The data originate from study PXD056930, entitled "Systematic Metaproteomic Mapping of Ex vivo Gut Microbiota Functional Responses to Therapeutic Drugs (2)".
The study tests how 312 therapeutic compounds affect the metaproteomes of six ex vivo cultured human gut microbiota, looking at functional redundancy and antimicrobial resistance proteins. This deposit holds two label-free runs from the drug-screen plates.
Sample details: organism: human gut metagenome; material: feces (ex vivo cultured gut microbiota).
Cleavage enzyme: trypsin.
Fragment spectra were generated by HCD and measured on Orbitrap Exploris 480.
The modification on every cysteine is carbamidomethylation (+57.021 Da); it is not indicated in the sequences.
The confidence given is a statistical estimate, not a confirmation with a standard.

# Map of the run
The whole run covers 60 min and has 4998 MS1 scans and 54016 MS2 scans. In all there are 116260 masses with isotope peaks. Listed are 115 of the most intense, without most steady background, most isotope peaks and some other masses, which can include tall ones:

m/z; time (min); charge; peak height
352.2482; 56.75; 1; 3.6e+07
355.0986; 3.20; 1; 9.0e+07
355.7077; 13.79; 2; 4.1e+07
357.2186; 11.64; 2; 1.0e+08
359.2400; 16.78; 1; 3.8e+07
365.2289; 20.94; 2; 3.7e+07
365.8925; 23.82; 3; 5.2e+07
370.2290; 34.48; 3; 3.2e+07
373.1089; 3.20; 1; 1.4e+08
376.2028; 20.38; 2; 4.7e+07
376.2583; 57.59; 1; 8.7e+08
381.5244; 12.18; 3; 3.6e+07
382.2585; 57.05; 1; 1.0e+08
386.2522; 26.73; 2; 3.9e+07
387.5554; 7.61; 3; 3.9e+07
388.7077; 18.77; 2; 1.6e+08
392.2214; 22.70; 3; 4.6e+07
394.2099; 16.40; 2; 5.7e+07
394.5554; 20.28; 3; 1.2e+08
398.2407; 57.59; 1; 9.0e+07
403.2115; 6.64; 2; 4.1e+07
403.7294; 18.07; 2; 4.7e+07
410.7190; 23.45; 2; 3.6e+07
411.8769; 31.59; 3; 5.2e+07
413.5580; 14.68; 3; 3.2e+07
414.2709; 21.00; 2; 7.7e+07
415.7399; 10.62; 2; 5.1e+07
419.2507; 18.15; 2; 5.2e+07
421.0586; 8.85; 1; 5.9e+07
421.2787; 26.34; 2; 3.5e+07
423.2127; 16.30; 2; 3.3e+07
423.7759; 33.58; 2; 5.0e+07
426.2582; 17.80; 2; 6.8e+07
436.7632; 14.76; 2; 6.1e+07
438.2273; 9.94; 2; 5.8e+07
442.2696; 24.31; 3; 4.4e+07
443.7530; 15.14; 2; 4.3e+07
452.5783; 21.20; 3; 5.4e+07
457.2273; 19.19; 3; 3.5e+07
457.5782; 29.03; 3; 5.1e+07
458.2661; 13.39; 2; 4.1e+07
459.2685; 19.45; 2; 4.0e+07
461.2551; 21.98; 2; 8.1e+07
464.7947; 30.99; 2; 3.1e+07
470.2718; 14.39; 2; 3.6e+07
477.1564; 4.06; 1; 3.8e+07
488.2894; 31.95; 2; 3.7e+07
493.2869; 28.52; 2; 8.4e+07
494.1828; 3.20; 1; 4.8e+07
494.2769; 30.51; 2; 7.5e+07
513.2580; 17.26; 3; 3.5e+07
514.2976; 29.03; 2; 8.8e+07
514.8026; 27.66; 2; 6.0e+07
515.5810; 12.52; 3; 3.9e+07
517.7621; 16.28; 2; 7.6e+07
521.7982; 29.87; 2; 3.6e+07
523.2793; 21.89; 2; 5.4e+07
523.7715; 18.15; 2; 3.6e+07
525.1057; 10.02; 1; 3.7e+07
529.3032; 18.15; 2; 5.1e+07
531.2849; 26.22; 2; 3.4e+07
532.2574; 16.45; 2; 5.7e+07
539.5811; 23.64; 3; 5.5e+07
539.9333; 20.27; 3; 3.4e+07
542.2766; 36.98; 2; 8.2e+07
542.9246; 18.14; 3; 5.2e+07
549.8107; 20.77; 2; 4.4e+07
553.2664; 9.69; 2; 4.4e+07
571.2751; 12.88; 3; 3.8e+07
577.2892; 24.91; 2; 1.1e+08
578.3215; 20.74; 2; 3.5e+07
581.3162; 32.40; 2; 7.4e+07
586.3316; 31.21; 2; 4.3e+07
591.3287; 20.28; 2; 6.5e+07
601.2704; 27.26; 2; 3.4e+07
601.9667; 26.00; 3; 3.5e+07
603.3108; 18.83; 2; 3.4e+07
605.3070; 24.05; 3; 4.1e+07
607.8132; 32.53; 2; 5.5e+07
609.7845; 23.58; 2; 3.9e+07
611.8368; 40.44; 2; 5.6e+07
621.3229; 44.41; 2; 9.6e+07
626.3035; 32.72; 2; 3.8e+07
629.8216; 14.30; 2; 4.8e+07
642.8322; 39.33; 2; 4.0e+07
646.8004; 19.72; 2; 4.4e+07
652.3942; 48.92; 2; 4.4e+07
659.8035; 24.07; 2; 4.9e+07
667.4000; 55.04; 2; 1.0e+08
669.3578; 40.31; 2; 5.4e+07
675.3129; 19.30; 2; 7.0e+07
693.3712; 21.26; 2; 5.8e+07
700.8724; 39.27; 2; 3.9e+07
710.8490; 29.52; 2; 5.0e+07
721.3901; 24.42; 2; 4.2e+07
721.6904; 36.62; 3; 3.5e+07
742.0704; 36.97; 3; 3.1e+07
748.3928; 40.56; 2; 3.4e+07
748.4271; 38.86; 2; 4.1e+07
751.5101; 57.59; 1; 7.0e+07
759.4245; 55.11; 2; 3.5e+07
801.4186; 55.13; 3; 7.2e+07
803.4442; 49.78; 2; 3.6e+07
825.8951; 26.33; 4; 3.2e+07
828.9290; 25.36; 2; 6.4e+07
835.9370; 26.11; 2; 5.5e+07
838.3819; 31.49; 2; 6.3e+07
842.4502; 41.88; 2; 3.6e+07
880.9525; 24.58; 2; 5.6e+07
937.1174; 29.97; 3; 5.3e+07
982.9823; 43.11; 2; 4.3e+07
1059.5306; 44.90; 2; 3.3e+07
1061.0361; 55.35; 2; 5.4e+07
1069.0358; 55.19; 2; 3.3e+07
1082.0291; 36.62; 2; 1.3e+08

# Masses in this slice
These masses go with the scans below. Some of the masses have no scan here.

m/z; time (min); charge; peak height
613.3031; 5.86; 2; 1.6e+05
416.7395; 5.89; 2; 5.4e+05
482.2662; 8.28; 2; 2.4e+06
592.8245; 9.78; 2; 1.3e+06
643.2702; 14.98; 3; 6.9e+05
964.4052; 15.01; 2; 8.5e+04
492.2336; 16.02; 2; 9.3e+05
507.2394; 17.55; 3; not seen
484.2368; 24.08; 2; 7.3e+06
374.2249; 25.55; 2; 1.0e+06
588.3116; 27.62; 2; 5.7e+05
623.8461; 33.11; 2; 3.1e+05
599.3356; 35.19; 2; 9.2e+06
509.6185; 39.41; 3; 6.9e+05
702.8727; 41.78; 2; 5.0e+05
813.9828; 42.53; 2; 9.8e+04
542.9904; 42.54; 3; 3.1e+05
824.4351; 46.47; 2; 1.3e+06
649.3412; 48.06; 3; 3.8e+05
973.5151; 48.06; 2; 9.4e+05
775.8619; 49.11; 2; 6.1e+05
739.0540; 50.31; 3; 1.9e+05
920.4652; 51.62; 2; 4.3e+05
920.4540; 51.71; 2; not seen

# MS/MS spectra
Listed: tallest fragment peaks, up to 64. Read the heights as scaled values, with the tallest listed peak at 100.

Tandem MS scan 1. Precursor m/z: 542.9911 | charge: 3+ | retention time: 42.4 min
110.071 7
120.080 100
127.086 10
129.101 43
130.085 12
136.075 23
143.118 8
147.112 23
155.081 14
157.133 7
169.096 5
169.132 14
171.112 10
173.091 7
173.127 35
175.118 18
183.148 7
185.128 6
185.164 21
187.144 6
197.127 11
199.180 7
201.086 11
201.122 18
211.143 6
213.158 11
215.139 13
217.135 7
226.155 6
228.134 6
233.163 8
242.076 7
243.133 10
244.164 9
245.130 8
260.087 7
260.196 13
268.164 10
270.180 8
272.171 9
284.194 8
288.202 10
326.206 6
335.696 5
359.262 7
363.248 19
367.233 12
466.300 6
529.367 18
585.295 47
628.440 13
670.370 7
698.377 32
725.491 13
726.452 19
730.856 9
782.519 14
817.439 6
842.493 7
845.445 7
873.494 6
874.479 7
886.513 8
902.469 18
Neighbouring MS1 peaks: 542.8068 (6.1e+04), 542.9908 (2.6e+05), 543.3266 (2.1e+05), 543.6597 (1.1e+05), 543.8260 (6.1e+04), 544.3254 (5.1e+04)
Fragment annotation:
immonium F: 120.080
b5: 585.295
y1-H2O: 129.101
b6: 698.377
y1: 147.112
internal VI-CO: 185.164
y7 2+: 363.248
y5: 529.367
b8: 902.469
y8: 782.519
internal GP: 155.081
internal PV-CO: 169.132
y6: 628.440
y2: 260.196
y7: 725.491
internal EI-CO: 215.139
internal PVAV: 367.233
y1-NH3: 130.085
internal PV: 197.127
internal VI: 213.158
internal GP-CO: 127.086
b2: 171.112
internal PVA: 268.164
internal EI: 243.133
a2: 143.118
internal VAV: 270.180
b7: 845.445
y3: 359.262
a8: 874.479
internal PVAVV: 466.300
Match: VAREEIFGPVAVVIK
Match probability: 0.99

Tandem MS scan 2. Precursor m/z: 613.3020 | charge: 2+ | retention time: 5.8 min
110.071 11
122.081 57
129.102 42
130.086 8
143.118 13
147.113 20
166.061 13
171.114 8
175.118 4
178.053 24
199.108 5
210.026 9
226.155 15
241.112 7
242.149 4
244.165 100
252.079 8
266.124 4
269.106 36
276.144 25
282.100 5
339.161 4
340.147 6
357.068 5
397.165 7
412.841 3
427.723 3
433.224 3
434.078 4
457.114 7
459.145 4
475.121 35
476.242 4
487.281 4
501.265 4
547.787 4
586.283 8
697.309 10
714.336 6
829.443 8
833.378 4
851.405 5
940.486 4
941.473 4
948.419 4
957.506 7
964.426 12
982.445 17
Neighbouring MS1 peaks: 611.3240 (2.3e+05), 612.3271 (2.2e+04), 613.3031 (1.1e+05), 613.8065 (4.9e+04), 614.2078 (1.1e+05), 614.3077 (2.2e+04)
Fragment annotation:
y2: 244.165
y1-H2O: 129.102
b2: 269.106
y1: 147.113
b8: 982.445
y2-H2O: 226.155
b8-H2O: 964.426
immonium H: 110.071
y1-NH3: 130.086
y7: 829.443
a2: 241.112
b3: 397.165
y8: 957.506
internal HQ: 266.124
y8-NH3: 940.486
y9 2+: 547.787
y4: 487.281
Match: MHQNLDKDPK
Match probability: 0.90

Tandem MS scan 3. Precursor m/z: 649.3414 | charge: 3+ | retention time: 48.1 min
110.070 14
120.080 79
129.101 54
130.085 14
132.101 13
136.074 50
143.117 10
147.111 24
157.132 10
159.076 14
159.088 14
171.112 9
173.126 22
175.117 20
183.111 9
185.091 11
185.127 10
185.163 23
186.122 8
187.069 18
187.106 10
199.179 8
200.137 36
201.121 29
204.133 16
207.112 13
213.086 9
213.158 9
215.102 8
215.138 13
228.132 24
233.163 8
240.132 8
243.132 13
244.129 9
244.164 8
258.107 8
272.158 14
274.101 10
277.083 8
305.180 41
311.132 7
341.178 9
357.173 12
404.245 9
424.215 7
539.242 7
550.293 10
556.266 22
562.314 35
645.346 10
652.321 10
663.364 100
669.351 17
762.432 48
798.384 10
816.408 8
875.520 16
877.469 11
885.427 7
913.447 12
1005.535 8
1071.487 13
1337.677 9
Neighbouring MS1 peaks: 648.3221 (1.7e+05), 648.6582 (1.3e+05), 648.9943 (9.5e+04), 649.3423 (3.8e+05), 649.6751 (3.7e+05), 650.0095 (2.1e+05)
Fragment annotation:
y7: 663.364
y1-H2O: 129.101
y8: 762.432
y3: 305.180
a2: 200.137
y6: 562.314
internal VT: 201.121
y1: 147.111
b2: 228.132
internal LV-CO: 185.163
b5: 556.266
internal VT-CO: 173.126
internal GE: 187.069
b6: 669.351
y2: 204.133
y9: 875.520
y1-NH3: 130.085
internal TG: 159.076
internal LE: 243.132
internal LE-CO: 215.138
b10: 1071.487
b3: 357.173
b6-NH3: 652.321
y2-NH3: 187.106
internal ESG: 274.101
internal AL-CO: 157.132
y7-H2O: 645.346
internal AL: 185.127
b7: 798.384
internal VT-H2O: 183.111
internal LV: 213.158
y4: 404.245
internal EQ: 258.107
y2-H2O: 186.122
b8: 885.427
b5-NH3: 539.242
Match: NLEQALESGELVTGTVTGK
Match probability: 0.99

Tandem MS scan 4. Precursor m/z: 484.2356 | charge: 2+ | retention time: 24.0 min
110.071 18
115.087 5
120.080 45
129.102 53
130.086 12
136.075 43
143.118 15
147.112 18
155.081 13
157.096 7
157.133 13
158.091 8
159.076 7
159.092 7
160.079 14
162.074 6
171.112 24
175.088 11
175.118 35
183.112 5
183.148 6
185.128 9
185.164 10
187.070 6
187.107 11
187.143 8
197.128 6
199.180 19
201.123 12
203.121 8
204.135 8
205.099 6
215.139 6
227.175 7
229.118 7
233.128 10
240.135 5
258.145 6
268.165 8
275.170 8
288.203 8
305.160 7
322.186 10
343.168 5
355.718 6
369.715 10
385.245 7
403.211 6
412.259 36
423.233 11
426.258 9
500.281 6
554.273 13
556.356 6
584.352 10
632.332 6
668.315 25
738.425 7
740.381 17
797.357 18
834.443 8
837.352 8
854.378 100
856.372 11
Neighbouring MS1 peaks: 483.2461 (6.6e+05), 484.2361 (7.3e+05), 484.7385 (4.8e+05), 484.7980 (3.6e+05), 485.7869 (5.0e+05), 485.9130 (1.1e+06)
Fragment annotation:
y7: 854.378
immonium F: 120.080
y1: 175.118
y5: 668.315
b2: 171.112
y6: 797.357
a2: 143.118
y4: 554.273
y3: 423.233
y2: 322.186
y7-NH3: 837.352
y1-NH3: 158.091
y2-NH3: 305.160
Match: IGENMTFR
Match probability: 0.99

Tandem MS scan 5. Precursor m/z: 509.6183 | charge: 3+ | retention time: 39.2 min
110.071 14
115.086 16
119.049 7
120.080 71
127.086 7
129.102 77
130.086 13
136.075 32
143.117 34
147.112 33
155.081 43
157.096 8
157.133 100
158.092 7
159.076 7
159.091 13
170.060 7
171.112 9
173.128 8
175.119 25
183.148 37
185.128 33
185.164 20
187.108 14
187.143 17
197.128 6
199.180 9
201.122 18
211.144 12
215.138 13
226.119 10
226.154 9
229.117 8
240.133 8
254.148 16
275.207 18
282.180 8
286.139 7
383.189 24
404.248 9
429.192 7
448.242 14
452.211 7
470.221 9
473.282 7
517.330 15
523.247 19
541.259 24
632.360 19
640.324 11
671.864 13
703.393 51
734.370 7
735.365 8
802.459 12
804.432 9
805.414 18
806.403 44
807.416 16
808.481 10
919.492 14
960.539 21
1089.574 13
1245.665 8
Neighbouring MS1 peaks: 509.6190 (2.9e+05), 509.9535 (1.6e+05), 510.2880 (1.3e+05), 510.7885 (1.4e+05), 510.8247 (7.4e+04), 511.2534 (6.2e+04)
Fragment annotation:
a2: 157.133
y1-H2O: 129.102
y6: 703.393
y1: 147.112
b2: 185.128
internal PGVE: 383.189
internal PGVESA: 541.259
y9: 960.539
y5: 632.360
y2: 275.207
internal PGV: 254.148
y4: 517.330
y13 3+: 448.242
y10: 1089.574
y13 2+: 671.864
y1-NH3: 130.086
y7: 802.459
internal PGVES: 470.221
y3: 404.248
y12: 1245.665
b3: 282.180
internal GVE: 286.139
Match: ALPGVESAVADLEKK
Match probability: 0.99

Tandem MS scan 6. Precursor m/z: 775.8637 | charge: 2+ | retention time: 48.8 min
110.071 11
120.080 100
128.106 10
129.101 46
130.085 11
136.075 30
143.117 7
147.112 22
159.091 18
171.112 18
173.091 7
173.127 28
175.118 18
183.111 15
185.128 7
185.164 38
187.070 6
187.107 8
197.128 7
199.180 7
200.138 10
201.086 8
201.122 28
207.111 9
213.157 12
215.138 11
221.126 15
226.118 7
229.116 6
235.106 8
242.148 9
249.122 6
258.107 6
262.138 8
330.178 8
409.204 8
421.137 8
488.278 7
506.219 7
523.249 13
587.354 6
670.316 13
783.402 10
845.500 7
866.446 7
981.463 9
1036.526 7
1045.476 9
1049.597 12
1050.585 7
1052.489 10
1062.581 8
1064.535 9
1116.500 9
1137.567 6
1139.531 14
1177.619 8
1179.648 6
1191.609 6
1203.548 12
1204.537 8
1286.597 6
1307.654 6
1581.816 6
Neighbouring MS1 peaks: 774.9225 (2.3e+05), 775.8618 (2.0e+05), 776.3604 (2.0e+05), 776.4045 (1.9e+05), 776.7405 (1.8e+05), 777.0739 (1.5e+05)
Fragment annotation:
immonium F: 120.080
y1-H2O: 129.101
b2: 201.122
a2: 173.127
y1: 147.112
b2-H2O: 183.111
y10-CH4SO: 1139.531
y5: 670.316
y4: 523.249
y1-NH3: 130.085
y6: 783.402
y8: 1045.476
y8-CH4SO: 981.463
y9: 1116.500
internal SADM(+15.99): 421.137
y3: 409.204
y2: 262.138
b3-H2O: 330.178
y4-NH3: 506.219
y11-CH4SO: 1286.597
Match: VTFSADM(+15.99)LFNFDK
Match probability: 0.99

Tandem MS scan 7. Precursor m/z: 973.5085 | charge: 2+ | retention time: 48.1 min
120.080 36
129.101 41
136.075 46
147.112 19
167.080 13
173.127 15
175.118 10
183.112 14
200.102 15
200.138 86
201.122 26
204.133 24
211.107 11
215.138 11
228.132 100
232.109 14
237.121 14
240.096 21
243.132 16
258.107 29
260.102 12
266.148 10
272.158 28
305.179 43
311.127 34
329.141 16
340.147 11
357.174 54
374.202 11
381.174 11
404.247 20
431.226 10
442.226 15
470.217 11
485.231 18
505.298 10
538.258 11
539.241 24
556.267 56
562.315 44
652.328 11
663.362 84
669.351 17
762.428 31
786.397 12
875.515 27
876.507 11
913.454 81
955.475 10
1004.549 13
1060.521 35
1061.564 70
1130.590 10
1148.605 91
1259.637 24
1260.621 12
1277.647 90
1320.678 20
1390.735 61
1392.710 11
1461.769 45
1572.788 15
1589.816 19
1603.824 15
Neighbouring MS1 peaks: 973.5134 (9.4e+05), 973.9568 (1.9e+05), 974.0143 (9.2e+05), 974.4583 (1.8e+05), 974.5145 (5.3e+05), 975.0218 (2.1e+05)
Same neutral mass as scan 3, in a different charge state and at about the same time. Recurring here: scan 3's y1, y2, y3, y4, y6, y7, y8 and y9.
Fragment annotation:
b2: 228.132
y12: 1148.605
y13: 1277.647
a2: 200.138
y7: 663.362
y14: 1390.735
b5: 556.267
b3: 357.174
y15: 1461.769
y6: 562.315
y3: 305.179
y1-H2O: 129.101
y8: 762.428
internal EQ: 258.107
y9: 875.515
internal VT: 201.122
y2: 204.133
b5-NH3: 539.241
y13-H2O: 1259.637
internal EQ-H2O: 240.096
y4: 404.247
y1: 147.112
y16: 1589.816
b4: 485.231
b6: 669.351
internal EQA: 329.141
internal LE: 243.132
internal LEQA: 442.226
internal VT-CO: 173.127
y16-NH3: 1572.788
internal QA: 200.102
internal VT-H2O: 183.112
y10: 1004.549
y13-NH3: 1260.621
b6-NH3: 652.328
b3-NH3: 340.147
internal LE-CO: 215.138
b2-NH3: 211.107
b5-H2O: 538.258
y12-H2O: 1130.590
y5: 505.298
Match: NLEQALESGELVTGTVTGK
Match probability: 0.99

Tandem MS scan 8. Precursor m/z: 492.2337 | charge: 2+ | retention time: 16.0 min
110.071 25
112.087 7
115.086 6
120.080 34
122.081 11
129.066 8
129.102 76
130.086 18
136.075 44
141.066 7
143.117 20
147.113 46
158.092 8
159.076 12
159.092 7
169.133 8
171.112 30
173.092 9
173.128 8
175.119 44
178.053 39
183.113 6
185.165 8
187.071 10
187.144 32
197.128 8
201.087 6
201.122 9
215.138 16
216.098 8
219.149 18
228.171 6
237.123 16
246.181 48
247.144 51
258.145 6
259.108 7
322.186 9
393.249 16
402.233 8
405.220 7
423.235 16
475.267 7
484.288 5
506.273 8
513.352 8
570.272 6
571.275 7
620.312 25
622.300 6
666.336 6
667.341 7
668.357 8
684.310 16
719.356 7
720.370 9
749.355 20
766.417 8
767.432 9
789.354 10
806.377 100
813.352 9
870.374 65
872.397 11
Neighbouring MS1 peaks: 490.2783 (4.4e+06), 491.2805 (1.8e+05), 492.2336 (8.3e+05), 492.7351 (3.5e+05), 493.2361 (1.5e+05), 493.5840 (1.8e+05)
Compared with scan 4, this peptide measures about 16.00 Da heavier. Recurring here: that scan's b2, y1, y2 and y3. Moved by the same mass: that scan's y4 to 570.272, y5 to 684.310, y6 to 813.352, y7 to 870.374.
Fragment annotation:
y7-CH4SO: 806.377
y7: 870.374
y1: 175.119
immonium F: 120.080
b2: 171.112
y5-CH4SO: 620.312
y6-CH4SO: 749.355
a2: 143.117
y3: 423.235
y5: 684.310
y2: 322.186
y6: 813.352
y1-NH3: 158.092
y4-CH4SO: 506.273
y3-H2O: 405.220
immonium R-NH3: 112.087
y4: 570.272
Match: IGENM(+15.99)TFR
Match probability: 0.99

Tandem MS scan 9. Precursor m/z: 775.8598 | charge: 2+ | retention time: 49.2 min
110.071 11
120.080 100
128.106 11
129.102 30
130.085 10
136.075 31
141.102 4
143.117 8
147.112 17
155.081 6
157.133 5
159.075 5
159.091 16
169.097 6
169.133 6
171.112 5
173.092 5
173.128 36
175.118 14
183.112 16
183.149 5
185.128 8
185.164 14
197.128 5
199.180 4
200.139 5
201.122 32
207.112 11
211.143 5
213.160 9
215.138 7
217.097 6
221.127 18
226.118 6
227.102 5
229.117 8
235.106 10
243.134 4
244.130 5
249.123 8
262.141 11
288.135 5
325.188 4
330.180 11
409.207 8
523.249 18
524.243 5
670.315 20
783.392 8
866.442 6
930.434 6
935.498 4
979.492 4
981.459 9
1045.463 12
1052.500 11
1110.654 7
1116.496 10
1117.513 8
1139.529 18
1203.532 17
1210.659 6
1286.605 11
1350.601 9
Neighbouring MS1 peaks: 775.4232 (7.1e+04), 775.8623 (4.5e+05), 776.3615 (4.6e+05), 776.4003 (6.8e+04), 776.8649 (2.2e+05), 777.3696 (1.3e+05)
The same precursor as scan 6 and at about the same time. Recurring here: scan 6's y1, y2, y3, y4, y5, y6, y8 and y9.
Fragment annotation:
immonium F: 120.080
a2: 173.128
b2: 201.122
y1-H2O: 129.102
y5: 670.315
y10-CH4SO: 1139.529
internal TF-CO: 221.127
y4: 523.249
y10: 1203.532
y1: 147.112
b2-H2O: 183.112
y8: 1045.463
internal FS-CO: 207.112
b3-H2O: 330.180
y9-CH4SO: 1052.500
y2: 262.141
y11-CH4SO: 1286.605
y1-NH3: 130.085
y9: 1116.496
internal FS: 235.106
y8-CH4SO: 981.459
y11: 1350.601
y3: 409.207
y6: 783.392
internal TF: 249.123
y7: 930.434
internal FS-H2O: 217.097
y7-CH4SO: 866.442
internal SA: 159.075
y2-H2O: 244.130
Match: VTFSADM(+15.99)LFNFDK
Match probability: 0.99

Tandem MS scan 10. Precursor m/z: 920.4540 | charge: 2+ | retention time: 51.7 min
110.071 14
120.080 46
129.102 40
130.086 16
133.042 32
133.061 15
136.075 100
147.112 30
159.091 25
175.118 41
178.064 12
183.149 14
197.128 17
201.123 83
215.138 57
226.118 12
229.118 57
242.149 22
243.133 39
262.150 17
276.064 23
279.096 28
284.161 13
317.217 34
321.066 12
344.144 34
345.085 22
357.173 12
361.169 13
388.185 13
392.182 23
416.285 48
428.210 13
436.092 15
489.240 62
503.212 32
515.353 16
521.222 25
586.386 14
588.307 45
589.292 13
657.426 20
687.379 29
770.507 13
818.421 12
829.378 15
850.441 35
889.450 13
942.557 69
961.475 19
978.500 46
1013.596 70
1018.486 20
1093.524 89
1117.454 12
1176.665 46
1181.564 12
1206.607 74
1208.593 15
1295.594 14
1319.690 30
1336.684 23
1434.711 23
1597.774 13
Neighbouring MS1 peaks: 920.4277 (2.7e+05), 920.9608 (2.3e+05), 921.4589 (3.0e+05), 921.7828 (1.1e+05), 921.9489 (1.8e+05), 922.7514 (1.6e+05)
Fragment annotation:
immonium Y: 136.075
y9: 1093.524
y10: 1206.607
y4: 489.240
a2: 215.138
y8: 978.500
y5: 588.307
y1: 175.118
b2: 243.133
y7: 850.441
b4-H2O: 503.212
y11: 1319.690
y6: 687.379
internal YD: 279.096
b4: 521.222
internal LYD: 392.182
y12: 1434.711
y8-NH3: 961.475
b3-H2O: 388.185
y13: 1597.774
internal LDQ: 357.173
Match: ELYDLLDQYVVGQER
Match probability: 0.90
Probably co-isolated: DIDCCYAGDIAAVVGLK (2+, m/z 920.43): y1 147.112, b2 229.118, y3 317.217, b3 344.144, y4 416.285, y5 515.353, y6 586.386, y7 657.426, y8 770.507, y10 942.557, y11 1013.596, y12 1176.665, y13 1336.684

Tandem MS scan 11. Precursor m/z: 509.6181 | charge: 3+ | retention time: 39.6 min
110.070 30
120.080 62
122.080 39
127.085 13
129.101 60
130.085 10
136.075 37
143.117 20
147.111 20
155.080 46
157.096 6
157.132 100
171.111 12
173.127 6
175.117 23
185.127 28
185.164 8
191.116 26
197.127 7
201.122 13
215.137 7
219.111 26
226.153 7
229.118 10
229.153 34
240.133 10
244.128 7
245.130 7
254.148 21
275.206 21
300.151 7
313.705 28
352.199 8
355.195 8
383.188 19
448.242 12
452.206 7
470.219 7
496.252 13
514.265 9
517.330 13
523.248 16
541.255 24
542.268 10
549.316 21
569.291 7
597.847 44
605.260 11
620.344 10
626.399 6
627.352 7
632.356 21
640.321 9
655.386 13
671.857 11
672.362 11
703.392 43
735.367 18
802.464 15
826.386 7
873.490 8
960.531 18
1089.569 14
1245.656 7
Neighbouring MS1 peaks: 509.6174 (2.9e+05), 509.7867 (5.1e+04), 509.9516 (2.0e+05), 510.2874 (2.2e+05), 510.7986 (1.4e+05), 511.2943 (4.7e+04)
Same precursor as scan 5 and at about the same time. Recurring here: scan 5's y5, y6, y7, y9, y10, y12, y13 2+ and y13 3+.
Fragment annotation:
a2: 157.132
y1-H2O: 129.101
y6: 703.392
b2: 185.127
internal PGVESA: 541.255
y2: 275.206
y5: 632.356
internal PGV: 254.148
y1: 147.111
internal PGVE: 383.188
y9: 960.531
y7: 802.464
y10: 1089.569
y4: 517.330
y13 3+: 448.242
y13 2+ iso1: 672.362
y13 2+: 671.857
y1-NH3: 130.085
y6 2+: 352.199
y8: 873.490
internal PGVES: 470.219
y12: 1245.656
internal ADL: 300.151
Match: ALPGVESAVADLEKK
Match probability: 0.99

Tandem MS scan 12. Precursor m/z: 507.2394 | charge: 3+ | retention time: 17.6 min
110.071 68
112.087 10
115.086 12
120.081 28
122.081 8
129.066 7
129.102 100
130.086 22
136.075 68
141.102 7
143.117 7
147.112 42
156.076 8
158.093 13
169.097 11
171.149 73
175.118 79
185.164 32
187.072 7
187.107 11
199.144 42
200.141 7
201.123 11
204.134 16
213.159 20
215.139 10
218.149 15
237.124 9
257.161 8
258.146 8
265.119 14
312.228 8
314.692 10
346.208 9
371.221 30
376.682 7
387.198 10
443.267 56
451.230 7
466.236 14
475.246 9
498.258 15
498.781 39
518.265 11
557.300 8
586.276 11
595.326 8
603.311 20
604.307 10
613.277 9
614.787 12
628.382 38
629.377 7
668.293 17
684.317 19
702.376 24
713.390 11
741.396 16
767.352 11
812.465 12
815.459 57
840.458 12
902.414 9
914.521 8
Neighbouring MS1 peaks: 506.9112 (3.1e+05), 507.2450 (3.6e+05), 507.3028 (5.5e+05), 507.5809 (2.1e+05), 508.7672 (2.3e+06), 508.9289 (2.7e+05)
Fragment annotation:
y1: 175.118
immonium H: 110.071
immonium Y: 136.075
y6: 668.293
y4: 466.236
y1-NH3: 158.093
immonium R-NH3: 112.087
b6 2+: 376.682
Match: KDEIHEVSDGYAR selected as M+1
Match probability: 0.40
Also possible: something unlisted (prob. 0.60)

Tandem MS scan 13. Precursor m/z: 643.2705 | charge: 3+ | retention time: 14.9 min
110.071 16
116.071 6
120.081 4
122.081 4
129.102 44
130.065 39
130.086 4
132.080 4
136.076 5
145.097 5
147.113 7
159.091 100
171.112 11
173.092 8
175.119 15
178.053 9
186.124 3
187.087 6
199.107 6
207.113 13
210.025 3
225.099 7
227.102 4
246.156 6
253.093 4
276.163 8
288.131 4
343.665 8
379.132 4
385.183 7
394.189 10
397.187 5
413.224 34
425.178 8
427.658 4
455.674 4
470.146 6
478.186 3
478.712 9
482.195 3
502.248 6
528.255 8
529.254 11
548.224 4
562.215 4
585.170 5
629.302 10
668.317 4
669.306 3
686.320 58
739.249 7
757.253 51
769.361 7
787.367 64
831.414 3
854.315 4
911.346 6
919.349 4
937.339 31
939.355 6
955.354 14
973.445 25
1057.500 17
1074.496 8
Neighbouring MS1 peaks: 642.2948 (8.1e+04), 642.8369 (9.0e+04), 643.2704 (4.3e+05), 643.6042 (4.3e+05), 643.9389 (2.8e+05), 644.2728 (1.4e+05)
Fragment annotation:
immonium W: 159.091
y7: 787.367
y6: 686.320
b7: 757.253
y3: 413.224
b9-H2O: 937.339
y8: 973.445
immonium H: 110.071
y1: 175.119
b9: 955.354
y3 2+: 207.113
internal PT-CO: 171.112
y5: 629.302
y7 2+: 394.189
y8-NH3 2+: 478.712
b2: 173.092
y6 2+: 343.665
y2: 276.163
b4: 425.178
y4: 528.255
y9: 1074.496
y7-H2O: 769.361
y7-H2O 2+: 385.183
b7-H2O: 739.249
internal DH-CO: 225.099
internal PT: 199.107
internal DHGC: 470.146
a2: 145.097
b8 2+: 427.658
internal DH: 253.093
b8: 854.315
b10-H2O 2+: 562.215
b7 2+: 379.132
internal TW: 288.131
y6-H2O: 668.317
b9 2+: 478.186
b5: 482.195
Match: TADHGCDPTWTGTDHTR
Match probability: 0.99

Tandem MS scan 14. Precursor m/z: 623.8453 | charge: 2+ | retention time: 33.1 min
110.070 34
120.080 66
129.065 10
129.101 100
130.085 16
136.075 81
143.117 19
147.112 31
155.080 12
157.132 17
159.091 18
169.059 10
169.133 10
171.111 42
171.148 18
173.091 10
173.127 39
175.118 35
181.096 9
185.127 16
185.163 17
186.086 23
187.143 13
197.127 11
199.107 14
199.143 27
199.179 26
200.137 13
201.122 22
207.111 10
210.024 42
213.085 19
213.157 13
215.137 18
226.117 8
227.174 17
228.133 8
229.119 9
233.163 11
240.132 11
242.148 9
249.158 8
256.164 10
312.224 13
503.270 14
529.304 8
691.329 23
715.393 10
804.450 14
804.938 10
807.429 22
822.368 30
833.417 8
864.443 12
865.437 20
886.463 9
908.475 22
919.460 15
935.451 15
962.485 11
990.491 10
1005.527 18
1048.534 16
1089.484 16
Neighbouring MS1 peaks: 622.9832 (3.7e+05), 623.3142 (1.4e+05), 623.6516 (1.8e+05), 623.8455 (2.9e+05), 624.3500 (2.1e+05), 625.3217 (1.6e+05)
Fragment annotation:
y1: 175.118
y8: 822.368
b2: 199.143
y7: 691.329
a2: 171.148
y10: 1048.534
y9: 935.451
b3: 312.224
Match: VVLLMGGVSSER
Match probability: 0.85
Also possible: something unlisted (prob. 0.15)

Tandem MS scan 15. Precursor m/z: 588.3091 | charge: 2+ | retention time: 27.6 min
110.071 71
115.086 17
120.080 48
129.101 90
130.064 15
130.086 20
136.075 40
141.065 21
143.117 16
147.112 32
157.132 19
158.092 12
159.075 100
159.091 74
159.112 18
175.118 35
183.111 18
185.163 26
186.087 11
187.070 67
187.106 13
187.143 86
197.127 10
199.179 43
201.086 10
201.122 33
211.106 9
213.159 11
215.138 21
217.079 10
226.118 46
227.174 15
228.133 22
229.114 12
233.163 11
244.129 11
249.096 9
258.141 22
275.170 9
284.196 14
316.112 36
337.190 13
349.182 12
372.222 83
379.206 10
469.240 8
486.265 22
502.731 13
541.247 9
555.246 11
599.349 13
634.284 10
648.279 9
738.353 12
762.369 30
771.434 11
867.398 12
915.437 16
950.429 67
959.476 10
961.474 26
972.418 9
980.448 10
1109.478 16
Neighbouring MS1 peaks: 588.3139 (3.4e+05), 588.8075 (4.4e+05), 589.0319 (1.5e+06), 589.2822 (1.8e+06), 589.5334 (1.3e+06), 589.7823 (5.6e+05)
Fragment annotation:
y1-H2O: 129.101
a2: 187.143
y2-NH3: 201.122
y1: 147.112
y9: 961.474
y5-NH3: 486.265
b2: 215.138
y1-NH3: 130.086
b2-H2O: 197.127
Match: TISELEDVAAK
Match probability: 0.60
Also possible: something unlisted (prob. 0.40)
Probably co-isolated: DAEVDDKAQHWVSSGELNPQK (4+, m/z 589.03): b2 187.070, y2 275.170, b3 316.112, y3 372.222, y5 599.349, y9 959.476

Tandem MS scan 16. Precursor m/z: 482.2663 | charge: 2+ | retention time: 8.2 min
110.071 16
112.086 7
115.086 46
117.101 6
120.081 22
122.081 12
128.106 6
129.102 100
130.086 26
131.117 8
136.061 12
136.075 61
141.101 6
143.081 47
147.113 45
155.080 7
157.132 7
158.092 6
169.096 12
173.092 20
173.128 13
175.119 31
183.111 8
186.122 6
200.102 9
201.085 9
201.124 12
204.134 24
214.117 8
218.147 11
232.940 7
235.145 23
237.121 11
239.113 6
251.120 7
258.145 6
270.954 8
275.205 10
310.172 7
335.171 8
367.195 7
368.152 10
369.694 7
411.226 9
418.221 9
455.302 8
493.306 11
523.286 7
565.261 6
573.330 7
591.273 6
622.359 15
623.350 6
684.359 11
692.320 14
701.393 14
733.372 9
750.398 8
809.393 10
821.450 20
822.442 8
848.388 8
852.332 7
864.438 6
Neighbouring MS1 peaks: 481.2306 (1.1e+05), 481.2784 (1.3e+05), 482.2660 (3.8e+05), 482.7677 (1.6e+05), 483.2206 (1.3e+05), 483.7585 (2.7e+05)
Fragment annotation:
y1-H2O: 129.102
b2: 143.081
a2: 115.086
y1: 147.113
y1-NH3: 130.086
immonium F: 120.081
y7: 821.450
y5: 622.359
y4: 493.306
y2: 275.205
y7 2+: 411.226
b3: 214.117
y6-NH3 2+: 367.195
a3: 186.122
Match: AAAQEAFKK
Match probability: 0.99

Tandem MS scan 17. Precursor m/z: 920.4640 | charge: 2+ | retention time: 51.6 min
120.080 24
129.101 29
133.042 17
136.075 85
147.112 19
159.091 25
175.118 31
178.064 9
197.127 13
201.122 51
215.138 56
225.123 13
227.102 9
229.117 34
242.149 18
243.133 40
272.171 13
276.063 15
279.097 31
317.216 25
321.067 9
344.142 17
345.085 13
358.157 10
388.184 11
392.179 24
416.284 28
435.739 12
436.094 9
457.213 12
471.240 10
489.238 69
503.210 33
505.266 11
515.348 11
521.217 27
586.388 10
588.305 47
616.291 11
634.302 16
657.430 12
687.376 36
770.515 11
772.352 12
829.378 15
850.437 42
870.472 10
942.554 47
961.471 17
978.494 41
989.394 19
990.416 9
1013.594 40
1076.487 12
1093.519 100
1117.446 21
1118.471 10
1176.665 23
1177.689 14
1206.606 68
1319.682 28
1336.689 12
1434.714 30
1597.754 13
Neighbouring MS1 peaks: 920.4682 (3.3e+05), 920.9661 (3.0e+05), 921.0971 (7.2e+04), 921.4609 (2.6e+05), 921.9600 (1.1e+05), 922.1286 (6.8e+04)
Same precursor as scan 10 and at about the same time. Recurring here: scan 10's y6, y7, y8, y9, y10, y11, y12 and y13.
Fragment annotation:
y9: 1093.519
immonium Y: 136.075
y4: 489.238
y10: 1206.606
a2: 215.138
y5: 588.305
y7: 850.437
y8: 978.494
b2: 243.133
y6: 687.376
b4-H2O: 503.210
internal YD: 279.097
y1: 175.118
y12: 1434.714
y11: 1319.682
b4: 521.217
internal LYD: 392.179
y8-NH3: 961.471
b5: 634.302
y13: 1597.754
b2-H2O: 225.123
y9-NH3: 1076.487
b3-H2O: 388.184
b5-H2O: 616.291
Match: ELYDLLDQYVVGQER
Match probability: 0.99
Probably co-isolated: DIDCCYAGDIAAVVGLK (2+, m/z 920.43): y1 147.112, b2 229.117, y3 317.216, b3 344.142, y4 416.284, y5 515.348, y6 586.388, y7 657.430, y10 942.554, y11 1013.594, y13 1336.689

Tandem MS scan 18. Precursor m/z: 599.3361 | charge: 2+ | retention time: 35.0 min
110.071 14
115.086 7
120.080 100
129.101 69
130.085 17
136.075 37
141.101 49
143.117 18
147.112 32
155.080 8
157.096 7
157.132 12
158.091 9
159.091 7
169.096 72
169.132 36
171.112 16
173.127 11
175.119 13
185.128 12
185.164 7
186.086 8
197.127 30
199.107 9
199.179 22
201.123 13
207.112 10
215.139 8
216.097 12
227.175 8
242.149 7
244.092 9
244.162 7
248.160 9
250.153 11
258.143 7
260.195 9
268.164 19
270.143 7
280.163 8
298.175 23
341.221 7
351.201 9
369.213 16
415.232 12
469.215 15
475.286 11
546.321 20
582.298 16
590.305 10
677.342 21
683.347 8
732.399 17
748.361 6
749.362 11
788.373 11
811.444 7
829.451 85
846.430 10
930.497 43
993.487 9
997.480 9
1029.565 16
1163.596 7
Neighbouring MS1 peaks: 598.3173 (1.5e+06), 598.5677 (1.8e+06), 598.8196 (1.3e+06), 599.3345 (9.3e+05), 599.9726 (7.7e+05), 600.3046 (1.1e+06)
Fragment annotation:
y7: 829.451
b2: 169.096
y1-H2O: 129.101
a2: 141.101
y8: 930.497
y1: 147.112
internal PVT: 298.175
y5: 546.321
b3: 268.164
y1-NH3: 130.085
y6: 732.399
y9: 1029.565
b4: 369.213
internal PWGQL: 582.298
internal PWGQ: 469.215
y7 2+: 415.232
b3-H2O: 250.153
y2: 248.160
b4-H2O: 351.201
internal PWGQLT: 683.347
internal PVT-H2O: 280.163
y7-H2O: 811.444
immonium W: 159.091
Match: APVTPWGQLTK
Match probability: 0.99

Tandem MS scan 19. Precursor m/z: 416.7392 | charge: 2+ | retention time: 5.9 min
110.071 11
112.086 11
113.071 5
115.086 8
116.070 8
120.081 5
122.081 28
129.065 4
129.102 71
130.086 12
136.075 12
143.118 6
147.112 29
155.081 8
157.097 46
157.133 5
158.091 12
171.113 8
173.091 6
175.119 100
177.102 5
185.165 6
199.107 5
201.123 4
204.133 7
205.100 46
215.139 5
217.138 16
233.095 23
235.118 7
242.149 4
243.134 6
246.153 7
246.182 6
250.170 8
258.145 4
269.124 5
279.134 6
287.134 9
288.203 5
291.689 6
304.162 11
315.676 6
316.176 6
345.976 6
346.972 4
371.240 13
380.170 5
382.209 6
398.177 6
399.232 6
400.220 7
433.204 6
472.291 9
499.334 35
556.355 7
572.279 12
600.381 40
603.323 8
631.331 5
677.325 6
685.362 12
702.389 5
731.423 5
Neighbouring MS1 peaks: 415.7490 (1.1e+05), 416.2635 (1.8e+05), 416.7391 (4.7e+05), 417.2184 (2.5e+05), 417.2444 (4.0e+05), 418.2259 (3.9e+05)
Fragment annotation:
y1-H2O: 129.102
a2: 205.100
y5: 600.381
y4: 499.334
y1: 147.112
b2: 233.095
y1-NH3: 130.086
immonium R-NH3: 112.086
y4 2+: 250.170
y5-H2O 2+: 291.689
y6: 731.423
Match: TMTPVRK
Match probability: 0.95

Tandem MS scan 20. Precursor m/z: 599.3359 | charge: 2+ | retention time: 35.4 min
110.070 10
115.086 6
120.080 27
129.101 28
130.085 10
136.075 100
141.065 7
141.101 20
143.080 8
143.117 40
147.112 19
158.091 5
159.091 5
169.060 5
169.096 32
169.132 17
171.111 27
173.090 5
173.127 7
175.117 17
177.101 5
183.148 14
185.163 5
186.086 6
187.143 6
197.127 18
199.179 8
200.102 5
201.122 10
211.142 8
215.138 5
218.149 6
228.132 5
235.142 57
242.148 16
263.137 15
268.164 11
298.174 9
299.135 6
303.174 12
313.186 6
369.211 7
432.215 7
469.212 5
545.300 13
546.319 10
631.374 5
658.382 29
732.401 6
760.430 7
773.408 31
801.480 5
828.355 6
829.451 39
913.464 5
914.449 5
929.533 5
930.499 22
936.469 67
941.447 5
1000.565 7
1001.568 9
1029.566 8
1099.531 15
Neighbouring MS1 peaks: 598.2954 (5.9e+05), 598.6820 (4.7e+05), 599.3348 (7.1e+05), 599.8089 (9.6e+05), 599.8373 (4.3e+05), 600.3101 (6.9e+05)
The same precursor as scan 18 and at about the same time. The peaks in common include scan 18's b3, b4, y1, y5, y6, y7, y8 and y9.
Fragment annotation:
y7: 829.451
b2: 169.096
y1-H2O: 129.101
y8: 930.499
a2: 141.101
y1: 147.112
b3: 268.164
y5: 546.319
y1-NH3: 130.085
internal PVT: 298.174
y9: 1029.566
b4: 369.211
y6: 732.401
y8-NH3: 913.464
immonium W: 159.091
Match: APVTPWGQLTK
Match probability: 0.99
Probably co-isolated: VYYDLLEQR (2+, m/z 599.81): y1 175.117, b2 263.137, y2 303.174, y3 432.215, y4 545.300, y5 658.382, y6 773.408, y7 936.469, y8 1099.531

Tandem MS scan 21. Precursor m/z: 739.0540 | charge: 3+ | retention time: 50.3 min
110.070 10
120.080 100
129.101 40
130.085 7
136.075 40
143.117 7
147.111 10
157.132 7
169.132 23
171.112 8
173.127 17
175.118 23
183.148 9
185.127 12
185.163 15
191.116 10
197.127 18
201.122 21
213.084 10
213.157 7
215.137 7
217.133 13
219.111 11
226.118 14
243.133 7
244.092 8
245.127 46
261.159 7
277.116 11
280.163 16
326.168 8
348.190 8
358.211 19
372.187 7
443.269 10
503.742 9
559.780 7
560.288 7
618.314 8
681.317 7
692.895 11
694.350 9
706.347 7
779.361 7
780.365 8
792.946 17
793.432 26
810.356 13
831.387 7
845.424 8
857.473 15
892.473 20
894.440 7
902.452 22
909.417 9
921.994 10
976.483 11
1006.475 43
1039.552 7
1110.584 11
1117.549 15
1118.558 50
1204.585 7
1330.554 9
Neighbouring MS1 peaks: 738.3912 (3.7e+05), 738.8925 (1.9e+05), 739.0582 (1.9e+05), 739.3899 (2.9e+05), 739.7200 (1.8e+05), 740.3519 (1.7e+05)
Fragment annotation:
immonium F: 120.080
y8: 1006.475
y1: 175.118
b9: 892.473
y6: 810.356
b11: 1110.584
immonium H: 110.070
b7: 694.350
y8 2+: 503.742
y7: 909.417
b2: 171.112
internal PVE: 326.168
b10: 1039.552
y5: 681.317
a2: 143.117
Match: VADASHLVVFAVPVEFTEER
Match probability: 0.99

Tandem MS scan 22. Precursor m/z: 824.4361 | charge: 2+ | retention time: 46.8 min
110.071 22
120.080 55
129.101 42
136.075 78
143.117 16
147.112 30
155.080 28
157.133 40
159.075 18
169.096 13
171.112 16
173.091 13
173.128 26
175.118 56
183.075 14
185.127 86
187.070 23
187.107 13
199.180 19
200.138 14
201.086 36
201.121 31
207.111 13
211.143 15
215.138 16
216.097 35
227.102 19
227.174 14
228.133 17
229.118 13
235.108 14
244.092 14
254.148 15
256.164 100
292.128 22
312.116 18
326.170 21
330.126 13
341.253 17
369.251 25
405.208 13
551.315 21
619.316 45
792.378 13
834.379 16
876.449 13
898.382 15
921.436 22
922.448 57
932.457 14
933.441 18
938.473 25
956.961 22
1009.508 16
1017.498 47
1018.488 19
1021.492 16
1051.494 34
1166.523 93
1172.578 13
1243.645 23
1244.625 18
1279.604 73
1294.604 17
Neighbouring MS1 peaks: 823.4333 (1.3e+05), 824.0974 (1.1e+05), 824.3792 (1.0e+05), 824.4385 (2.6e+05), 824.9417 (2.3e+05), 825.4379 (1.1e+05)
Fragment annotation:
b3: 256.164
y10: 1166.523
b2: 185.127
y11: 1279.604
y8: 922.448
y1: 175.118
immonium F: 120.080
a2: 157.133
y9: 1051.494
b4: 369.251
internal GSF: 292.128
a4: 341.253
Match: IAALLDEGSFVELDR
Match probability: 0.99

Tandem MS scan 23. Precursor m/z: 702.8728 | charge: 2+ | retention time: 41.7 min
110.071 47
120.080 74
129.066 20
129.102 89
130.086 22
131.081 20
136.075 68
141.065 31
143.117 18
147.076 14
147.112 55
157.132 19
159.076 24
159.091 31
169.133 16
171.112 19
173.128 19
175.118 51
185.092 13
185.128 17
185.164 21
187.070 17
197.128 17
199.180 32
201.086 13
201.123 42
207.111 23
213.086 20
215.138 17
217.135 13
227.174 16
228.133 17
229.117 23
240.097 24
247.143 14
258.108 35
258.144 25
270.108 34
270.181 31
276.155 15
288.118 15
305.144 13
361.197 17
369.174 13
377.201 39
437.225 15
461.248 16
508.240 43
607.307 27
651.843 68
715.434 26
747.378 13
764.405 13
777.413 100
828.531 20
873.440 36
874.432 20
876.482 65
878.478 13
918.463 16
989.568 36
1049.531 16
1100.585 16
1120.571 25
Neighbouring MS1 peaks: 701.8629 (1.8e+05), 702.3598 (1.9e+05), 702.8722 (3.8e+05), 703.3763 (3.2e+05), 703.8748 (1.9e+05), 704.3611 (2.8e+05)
Fragment annotation:
y7: 777.413
y1-H2O: 129.102
y8: 876.482
y1: 147.112
y4: 508.240
y3: 377.201
y9: 989.568
b3-H2O: 270.108
b2-H2O: 141.065
internal LVG: 270.181
y5: 607.307
y2-H2O: 258.144
b2: 159.076
y1-NH3: 130.086
a2: 131.081
b3: 288.118
y2: 276.155
Match: GTEQLVGLVMTEK
Match probability: 0.99

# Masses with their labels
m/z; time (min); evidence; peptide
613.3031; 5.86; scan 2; MHQNLDKDPK
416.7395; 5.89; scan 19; TMTPVRK
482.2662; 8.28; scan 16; AAAQEAFKK
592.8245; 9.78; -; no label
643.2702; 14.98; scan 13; TADHGCDPTWTGTDHTR
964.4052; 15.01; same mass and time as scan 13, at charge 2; TADHGCDPTWTGTDHTR
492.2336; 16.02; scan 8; IGENM(+15.99)TFR
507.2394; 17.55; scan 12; KDEIHEVSDGYAR selected as M+1 (only a guess)
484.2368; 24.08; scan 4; IGENMTFR
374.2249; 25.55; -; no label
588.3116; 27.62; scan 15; TISELEDVAAK (uncertain)
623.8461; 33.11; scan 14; VVLLMGGVSSER
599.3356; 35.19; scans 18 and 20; APVTPWGQLTK
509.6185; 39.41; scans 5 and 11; ALPGVESAVADLEKK
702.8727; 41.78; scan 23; GTEQLVGLVMTEK
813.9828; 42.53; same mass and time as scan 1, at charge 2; VAREEIFGPVAVVIK
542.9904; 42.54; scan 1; VAREEIFGPVAVVIK
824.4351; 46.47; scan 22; IAALLDEGSFVELDR
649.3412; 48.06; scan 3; NLEQALESGELVTGTVTGK
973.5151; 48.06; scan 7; NLEQALESGELVTGTVTGK
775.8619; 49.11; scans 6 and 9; VTFSADM(+15.99)LFNFDK
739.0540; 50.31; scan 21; VADASHLVVFAVPVEFTEER
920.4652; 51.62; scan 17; ELYDLLDQYVVGQER
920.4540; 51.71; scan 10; ELYDLLDQYVVGQER